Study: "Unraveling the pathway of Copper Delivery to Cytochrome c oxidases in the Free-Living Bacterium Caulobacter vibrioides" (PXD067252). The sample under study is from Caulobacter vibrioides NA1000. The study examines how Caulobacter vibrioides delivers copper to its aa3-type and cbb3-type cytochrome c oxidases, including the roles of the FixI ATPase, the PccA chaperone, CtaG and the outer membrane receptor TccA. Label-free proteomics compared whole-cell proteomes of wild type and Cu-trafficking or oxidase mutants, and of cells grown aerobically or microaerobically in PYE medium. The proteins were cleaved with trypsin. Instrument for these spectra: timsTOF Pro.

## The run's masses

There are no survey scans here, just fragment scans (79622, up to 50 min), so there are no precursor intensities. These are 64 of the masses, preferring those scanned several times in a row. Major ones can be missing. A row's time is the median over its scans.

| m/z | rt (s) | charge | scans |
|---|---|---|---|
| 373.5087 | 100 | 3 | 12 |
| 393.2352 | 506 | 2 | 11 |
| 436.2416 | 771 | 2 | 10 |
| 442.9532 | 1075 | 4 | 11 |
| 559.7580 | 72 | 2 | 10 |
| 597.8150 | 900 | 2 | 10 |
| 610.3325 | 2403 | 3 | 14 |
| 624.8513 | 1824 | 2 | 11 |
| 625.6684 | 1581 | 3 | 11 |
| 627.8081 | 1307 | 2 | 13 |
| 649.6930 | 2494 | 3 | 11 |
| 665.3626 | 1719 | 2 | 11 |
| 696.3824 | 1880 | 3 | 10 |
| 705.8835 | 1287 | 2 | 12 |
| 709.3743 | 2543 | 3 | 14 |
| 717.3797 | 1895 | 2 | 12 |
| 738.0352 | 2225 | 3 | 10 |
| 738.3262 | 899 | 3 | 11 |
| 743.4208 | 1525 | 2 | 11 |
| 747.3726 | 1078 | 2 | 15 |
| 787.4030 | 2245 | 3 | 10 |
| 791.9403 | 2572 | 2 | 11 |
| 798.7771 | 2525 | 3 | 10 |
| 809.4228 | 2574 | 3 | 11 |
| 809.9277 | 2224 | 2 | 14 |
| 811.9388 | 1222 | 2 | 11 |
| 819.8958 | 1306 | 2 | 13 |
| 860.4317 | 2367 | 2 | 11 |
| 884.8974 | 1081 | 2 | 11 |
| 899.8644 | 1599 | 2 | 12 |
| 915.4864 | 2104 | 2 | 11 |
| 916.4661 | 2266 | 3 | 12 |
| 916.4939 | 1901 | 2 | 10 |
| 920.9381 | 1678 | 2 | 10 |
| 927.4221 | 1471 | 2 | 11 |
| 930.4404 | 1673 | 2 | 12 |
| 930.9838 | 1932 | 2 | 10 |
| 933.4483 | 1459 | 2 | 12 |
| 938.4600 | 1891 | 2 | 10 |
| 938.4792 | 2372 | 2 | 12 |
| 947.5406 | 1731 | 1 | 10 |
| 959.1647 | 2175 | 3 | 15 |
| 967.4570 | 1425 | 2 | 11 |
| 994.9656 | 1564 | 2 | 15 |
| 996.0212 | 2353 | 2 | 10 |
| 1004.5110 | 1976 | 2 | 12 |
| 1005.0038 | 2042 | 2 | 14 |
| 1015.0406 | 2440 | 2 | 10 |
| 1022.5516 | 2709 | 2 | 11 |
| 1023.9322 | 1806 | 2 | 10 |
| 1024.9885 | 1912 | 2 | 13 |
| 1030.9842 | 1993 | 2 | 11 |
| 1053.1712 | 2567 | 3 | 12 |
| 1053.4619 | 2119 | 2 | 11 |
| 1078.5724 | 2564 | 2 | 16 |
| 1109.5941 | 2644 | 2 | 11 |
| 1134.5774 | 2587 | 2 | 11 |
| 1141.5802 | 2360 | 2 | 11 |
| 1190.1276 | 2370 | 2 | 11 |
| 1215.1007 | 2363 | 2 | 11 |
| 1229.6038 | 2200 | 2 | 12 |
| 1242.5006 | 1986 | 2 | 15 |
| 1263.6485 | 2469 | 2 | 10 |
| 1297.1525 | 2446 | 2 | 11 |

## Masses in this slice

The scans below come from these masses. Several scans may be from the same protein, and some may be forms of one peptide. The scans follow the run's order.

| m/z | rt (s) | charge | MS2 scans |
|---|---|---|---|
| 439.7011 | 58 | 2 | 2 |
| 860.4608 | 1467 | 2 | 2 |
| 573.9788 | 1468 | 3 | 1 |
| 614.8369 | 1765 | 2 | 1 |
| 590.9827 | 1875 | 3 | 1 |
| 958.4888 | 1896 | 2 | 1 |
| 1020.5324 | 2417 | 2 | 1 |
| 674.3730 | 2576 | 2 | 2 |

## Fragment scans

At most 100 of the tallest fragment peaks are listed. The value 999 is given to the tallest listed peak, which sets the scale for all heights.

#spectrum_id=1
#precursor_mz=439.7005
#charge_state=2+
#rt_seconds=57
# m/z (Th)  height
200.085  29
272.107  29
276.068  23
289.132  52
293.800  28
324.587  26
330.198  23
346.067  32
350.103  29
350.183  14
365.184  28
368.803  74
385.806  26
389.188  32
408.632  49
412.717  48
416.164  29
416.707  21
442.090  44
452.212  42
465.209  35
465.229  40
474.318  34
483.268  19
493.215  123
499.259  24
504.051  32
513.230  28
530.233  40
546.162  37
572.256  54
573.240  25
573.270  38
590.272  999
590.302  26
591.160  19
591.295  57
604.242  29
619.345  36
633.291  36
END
Peak annotations:
  493.22 y4
  590.27 y5 +P
  289.13 b2 +C[+57.0215]K
  572.26 y5-H2O
  573.24 y5-NH3
  272.11 b2-NH3
Putative peptide: C[+57.0215]KPC[+57.0215]GTR
Estimated probability: 0.75
Lower-ranked matches: none
From: Uncharacterized protein (CCNA_03604, A0A0H3CDT3), if the peptide is right

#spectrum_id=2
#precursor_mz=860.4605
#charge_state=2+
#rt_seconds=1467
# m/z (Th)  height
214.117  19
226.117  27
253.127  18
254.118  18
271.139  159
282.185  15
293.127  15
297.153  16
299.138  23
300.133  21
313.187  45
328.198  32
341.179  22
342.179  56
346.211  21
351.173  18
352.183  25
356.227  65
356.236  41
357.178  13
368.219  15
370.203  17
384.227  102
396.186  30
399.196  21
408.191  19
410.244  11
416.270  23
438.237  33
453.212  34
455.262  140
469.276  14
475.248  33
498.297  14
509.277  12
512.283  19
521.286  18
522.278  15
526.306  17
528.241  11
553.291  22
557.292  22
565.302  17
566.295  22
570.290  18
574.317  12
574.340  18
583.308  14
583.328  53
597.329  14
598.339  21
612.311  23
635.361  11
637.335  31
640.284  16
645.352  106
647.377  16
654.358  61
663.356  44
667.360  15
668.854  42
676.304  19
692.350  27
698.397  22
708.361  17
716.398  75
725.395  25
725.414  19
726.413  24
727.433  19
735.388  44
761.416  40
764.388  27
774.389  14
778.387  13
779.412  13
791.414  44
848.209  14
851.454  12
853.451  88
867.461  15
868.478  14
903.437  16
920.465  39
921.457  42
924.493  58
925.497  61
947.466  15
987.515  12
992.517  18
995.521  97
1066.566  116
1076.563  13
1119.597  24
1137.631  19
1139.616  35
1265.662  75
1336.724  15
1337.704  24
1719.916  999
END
Peak annotations:
  346.21 y3 +QAK
  475.25 y4 +E
  574.32 y5 +V
  645.35 y6 +A
  716.40 y7 +A
  853.45 y8 +H
  924.49 y9 +A
  995.52 y10 +A
  1066.57 y11 +A
  1265.66 y13 +QA
  668.85 y14(2+) +A
  271.14 b3 +AQA
  384.23 b4 +I
  455.26 b5 +A
  583.33 b6 +Q
  654.36 b7 +A
  725.40 b8 +A
  867.46 b10 +AA
  328.20 y3-H2O
  557.29 y5-NH3
  1119.60 y12-H2O
  253.13 b3-H2O
  254.12 b3-NH3
  438.24 b5-NH3
  565.30 b6-H2O
  566.30 b6-NH3
  637.34 b7-NH3
  708.36 b8-NH3
  779.41 b9-NH3
  987.52 b11-NH3
  778.39 b17-H2O(2+)
  356.23 a4
  851.45 prec-H2O(2+)
  1719.92 prec
  214.12 internal AAA
  313.19 internal QAI
  342.18 internal AQAA
  357.18 internal VEQ
  925.50 y9 M+1
Putative peptide: AQAIAQAAAAHAAVEQAK
Estimated probability: 0.99
Lower-ranked matches: none
From: Multidrug resistance protein A, efflux pump (CCNA_03830, A0A0H3CCL9)

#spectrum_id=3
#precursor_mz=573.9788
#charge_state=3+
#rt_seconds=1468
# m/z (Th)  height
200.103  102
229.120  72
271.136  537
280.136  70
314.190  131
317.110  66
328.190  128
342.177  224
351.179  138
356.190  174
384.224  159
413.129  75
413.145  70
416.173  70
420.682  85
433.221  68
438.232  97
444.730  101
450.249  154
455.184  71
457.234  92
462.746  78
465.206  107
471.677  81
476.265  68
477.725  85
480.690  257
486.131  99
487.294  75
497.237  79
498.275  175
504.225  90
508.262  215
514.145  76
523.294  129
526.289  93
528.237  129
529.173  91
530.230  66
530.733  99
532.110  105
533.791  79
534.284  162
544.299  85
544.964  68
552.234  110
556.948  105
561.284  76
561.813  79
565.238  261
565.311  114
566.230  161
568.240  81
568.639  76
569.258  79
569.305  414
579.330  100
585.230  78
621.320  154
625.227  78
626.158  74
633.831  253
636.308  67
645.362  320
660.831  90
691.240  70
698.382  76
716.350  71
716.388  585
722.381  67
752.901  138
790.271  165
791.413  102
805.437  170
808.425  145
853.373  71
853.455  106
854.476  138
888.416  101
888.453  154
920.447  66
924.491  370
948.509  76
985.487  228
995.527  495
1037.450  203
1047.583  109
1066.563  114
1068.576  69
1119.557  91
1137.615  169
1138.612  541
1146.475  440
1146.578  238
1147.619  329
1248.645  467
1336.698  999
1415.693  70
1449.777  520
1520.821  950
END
The same neutral mass as scan 2, in a different charge state and at about the same time. The peaks in common include that scan's b3, b4, y6, y7, y8, y9, y10 and y11.
Peak annotations:
  645.36 y6
  716.39 y7 +A
  853.46 y8 +H
  924.49 y9 +A
  462.75 y9(2+)
  995.53 y10 +A
  498.28 y10(2+)
  1066.56 y11 +A
  533.79 y11(2+)
  1137.62 y12 +A
  569.31 y12(2+)
  1336.70 y14 +AQ
  1449.78 y15 +I
  1520.82 y16 +A
  200.10 b2 +AQ
  271.14 b3 +A
  384.22 b4 +I
  457.23 y4-H2O
  229.12 y4-H2O(2+)
  698.38 y7-H2O
  1248.65 y13-NH3
  438.23 b5-NH3
  565.31 b6-H2O
  342.18 internal AQAA
  351.18 internal AAAH
Putative peptide: AQAIAQAAAAHAAVEQAK
Estimated probability: 0.99
Lower-ranked matches: none
From: Multidrug resistance protein A, efflux pump (CCNA_03830, A0A0H3CCL9)

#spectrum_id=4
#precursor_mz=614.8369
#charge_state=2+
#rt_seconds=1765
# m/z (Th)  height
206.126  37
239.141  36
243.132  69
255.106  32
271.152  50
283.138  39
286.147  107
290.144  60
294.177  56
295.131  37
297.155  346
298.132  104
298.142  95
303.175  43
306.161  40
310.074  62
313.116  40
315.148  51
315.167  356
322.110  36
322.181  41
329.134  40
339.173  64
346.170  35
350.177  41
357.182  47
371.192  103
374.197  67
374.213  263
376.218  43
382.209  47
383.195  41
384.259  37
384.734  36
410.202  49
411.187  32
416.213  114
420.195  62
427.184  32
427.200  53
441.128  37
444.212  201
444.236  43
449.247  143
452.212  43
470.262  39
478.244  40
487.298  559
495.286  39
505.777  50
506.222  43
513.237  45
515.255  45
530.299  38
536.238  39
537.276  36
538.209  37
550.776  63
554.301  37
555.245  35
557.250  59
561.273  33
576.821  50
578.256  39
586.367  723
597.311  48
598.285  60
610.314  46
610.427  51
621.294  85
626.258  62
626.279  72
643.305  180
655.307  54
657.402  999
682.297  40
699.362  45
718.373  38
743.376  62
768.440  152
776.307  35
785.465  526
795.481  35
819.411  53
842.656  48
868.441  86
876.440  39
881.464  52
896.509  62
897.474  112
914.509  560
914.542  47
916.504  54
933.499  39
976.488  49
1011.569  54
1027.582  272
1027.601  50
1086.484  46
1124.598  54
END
Peak annotations:
  303.18 y2 +QR
  374.21 y3 +A
  487.30 y4 +I
  586.37 y5 +V
  657.40 y6 +A
  785.47 y7 +Q
  914.51 y8 +E
  1027.58 y9 +L
  315.17 b3 +NSL
  444.21 b4 +E
  643.31 b6 +QA
  286.15 y2-NH3
  357.18 y3-NH3
  768.44 y7-NH3
  896.51 y8-H2O
  897.47 y8-NH3
  449.25 y8-NH3(2+)
  505.78 y9-NH3(2+)
  297.16 b3-H2O
  298.14 b3-NH3
  427.18 b4-NH3
  555.25 b5-NH3
  626.28 b6-NH3
  416.21 a4
  243.13 internal LE
  371.19 internal LEQ
Putative peptide: NSLEQAVIAQR
Estimated probability: 0.99
Lower-ranked matches: none
From: Multidrug resistance protein A, efflux pump (CCNA_03830, A0A0H3CCL9)

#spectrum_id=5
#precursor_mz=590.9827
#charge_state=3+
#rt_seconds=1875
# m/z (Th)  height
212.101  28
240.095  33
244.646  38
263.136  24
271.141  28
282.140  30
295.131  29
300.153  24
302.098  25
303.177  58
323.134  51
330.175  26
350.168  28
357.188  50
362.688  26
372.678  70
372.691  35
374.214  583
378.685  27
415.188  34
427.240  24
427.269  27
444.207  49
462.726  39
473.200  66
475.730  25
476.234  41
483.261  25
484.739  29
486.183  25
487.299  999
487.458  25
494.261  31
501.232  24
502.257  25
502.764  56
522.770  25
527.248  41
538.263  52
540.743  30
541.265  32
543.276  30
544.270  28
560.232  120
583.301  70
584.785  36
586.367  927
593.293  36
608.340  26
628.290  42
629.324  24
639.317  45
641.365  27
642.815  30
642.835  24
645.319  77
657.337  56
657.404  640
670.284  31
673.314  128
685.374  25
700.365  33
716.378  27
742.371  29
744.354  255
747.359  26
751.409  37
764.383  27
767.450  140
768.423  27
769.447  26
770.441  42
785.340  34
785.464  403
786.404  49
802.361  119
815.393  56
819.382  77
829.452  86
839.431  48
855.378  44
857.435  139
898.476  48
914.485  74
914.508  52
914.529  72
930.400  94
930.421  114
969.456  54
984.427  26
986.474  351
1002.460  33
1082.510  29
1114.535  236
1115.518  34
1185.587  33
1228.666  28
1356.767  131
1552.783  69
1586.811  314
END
Compared with scan 4, this peptide measures about 542.27 Da heavier. Shared peaks include that scan's y2, y3, y4, y5, y6, y7 and y8. Shifted by that mass: scan 4's b3 to 857.44 (b8 here), b4 to 986.47 (b9 here), b6 to 1185.59 (b11 here).
Peak annotations:
  303.18 y2 +QR
  374.21 y3 +A
  487.30 y4 +I
  586.37 y5 +V
  657.40 y6 +A
  785.46 y7 +Q
  914.51 y8 +E
  1228.67 y11 +NSL
  1356.77 y12 +K
  1586.81 y14 +DD
  300.15 b3 +AID
  415.19 b4 +D
  543.28 b5 +K
  744.35 b7 +NS
  372.68 b7(2+)
  857.44 b8 +L
  986.47 b9 +E
  1114.54 b10 +Q
  1185.59 b11 +A
  593.29 b11(2+)
  642.82 b12(2+) +V
  357.19 y3-NH3
  768.42 y7-NH3
  282.14 b3-H2O
  263.14 b5-H2O(2+)
  639.32 b6-H2O
  839.43 b8-H2O
  969.46 b9-NH3
  484.74 b9-H2O(2+)
  584.79 b11-NH3(2+)
  330.18 internal KNS
  444.21 internal NSLE
  473.20 internal DDKN
Putative peptide: AIDDKNSLEQAVIAQR
Estimated probability: 0.99
Lower-ranked matches: none
From: Multidrug resistance protein A, efflux pump (CCNA_03830, A0A0H3CCL9)

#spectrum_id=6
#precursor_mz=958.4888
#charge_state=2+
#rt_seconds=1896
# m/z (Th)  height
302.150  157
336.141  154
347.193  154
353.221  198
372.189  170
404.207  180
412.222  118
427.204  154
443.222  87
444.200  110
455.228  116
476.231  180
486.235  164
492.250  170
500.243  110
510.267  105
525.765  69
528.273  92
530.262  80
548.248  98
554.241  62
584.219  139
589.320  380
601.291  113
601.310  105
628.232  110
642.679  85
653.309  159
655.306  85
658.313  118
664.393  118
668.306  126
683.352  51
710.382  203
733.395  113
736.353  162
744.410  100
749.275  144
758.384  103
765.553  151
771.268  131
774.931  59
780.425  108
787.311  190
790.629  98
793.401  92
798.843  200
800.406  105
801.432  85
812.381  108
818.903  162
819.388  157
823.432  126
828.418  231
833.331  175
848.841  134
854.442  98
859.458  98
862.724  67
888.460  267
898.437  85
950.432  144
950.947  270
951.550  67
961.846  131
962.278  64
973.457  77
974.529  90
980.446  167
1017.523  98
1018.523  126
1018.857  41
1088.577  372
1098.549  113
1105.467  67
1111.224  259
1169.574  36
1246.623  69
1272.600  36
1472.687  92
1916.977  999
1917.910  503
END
Peak annotations:
  347.19 y3 +AEK
  476.23 y4 +E
  589.32 y5 +L
  859.46 y8 +QAA
  1017.52 y10 +SA
  1088.58 y11 +A
  443.22 b5
  530.26 b6 +S
  601.29 b7 +A
  828.42 b10 +AGV
  655.31 b8-NH3
Putative peptide: AAATQSAAGVASAQAALEAEK
Estimated probability: 0.90
Lower-ranked matches: none
From: Multidrug resistance protein A, efflux pump (CCNA_03830, A0A0H3CCL9)

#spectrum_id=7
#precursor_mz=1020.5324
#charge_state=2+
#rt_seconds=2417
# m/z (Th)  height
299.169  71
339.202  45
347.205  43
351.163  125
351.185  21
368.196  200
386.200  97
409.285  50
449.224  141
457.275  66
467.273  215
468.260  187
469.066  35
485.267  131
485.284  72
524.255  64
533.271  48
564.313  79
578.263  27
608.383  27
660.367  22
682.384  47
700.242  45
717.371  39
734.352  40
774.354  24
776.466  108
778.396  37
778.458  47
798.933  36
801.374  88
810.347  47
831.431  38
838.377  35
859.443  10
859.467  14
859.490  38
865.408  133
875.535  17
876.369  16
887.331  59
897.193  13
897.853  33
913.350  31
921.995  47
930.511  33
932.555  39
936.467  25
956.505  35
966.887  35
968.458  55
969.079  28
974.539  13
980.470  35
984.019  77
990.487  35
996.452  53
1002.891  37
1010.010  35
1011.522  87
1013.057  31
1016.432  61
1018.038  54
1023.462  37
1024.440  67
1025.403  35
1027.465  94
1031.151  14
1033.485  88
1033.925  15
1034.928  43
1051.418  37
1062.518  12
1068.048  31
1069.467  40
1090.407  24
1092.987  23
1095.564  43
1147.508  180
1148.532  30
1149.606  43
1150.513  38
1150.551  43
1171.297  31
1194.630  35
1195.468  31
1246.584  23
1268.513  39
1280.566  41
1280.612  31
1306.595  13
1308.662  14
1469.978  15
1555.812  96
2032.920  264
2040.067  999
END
Peak annotations: no ion series assigned
Putative peptide: not identified

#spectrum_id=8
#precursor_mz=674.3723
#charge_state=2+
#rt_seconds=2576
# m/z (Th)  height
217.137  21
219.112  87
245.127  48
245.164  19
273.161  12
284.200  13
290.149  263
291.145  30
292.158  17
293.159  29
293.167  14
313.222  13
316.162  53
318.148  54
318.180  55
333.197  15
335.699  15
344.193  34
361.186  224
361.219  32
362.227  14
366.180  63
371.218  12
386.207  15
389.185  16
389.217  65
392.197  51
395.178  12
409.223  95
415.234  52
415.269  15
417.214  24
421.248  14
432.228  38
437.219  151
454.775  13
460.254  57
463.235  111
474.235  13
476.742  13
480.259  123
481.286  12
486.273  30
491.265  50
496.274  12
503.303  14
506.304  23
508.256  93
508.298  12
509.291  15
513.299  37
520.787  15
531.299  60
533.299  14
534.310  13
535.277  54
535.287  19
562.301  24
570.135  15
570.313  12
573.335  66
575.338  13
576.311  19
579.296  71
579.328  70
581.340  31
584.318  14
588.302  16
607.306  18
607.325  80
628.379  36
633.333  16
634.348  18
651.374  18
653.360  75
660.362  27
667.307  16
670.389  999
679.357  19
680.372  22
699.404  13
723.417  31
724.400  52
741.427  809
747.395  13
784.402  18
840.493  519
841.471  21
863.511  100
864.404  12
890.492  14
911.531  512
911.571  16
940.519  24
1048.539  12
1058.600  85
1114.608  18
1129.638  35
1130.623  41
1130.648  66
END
Peak annotations:
  573.34 y5
  670.39 y6 +P
  335.70 y6(2+)
  741.43 y7 +A
  371.22 y7(2+)
  840.49 y8 +V
  911.53 y9 +A
  1129.64 y11 +AF
  219.11 b2 +FA
  290.15 b3 +A
  437.22 b4 +F
  508.26 b5 +A
  607.33 b6 +V
  1058.60 b11
  386.21 y3-NH3
  653.36 y6-NH3
  723.42 y7-H2O
  724.40 y7-NH3
  409.22 a4
  480.26 a5
  579.33 a6
  318.18 internal FAV
  361.19 internal AAFA
  389.22 internal AFAV
  496.27 internal PGLLD
Putative peptide: FAAFAVAPGLLDR
Estimated probability: 0.99
Lower-ranked matches: none
From: Biofilm formation and stress response factor BsmA (CCNA_03153, A0A0H3CAW2)

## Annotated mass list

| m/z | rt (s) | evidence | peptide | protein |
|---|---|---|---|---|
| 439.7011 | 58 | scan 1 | C[+57.0215]KPC[+57.0215]GTR (uncertain) | Uncharacterized protein (A0A0H3CDT3), if the peptide is right |
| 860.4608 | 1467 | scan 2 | AQAIAQAAAAHAAVEQAK | Multidrug resistance protein A, efflux pump (A0A0H3CCL9) |
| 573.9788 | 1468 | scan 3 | AQAIAQAAAAHAAVEQAK | Multidrug resistance protein A, efflux pump (A0A0H3CCL9) |
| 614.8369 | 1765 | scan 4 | NSLEQAVIAQR | Multidrug resistance protein A, efflux pump (A0A0H3CCL9) |
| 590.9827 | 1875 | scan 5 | AIDDKNSLEQAVIAQR | Multidrug resistance protein A, efflux pump (A0A0H3CCL9) |
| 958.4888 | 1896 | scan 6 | AAATQSAAGVASAQAALEAEK | Multidrug resistance protein A, efflux pump (A0A0H3CCL9) |
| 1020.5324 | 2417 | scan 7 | unknown | - |
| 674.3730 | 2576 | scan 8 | FAAFAVAPGLLDR | Biofilm formation and stress response factor BsmA (A0A0H3CAW2) |

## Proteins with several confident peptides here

- Scans 2, 3, 4, 5 and 6: 4 peptides of Multidrug resistance protein A, efflux pump (CCNA_03830, A0A0H3CCL9). These scans cover residues 106-121, 161-181 and 192-209 of its 369 residues.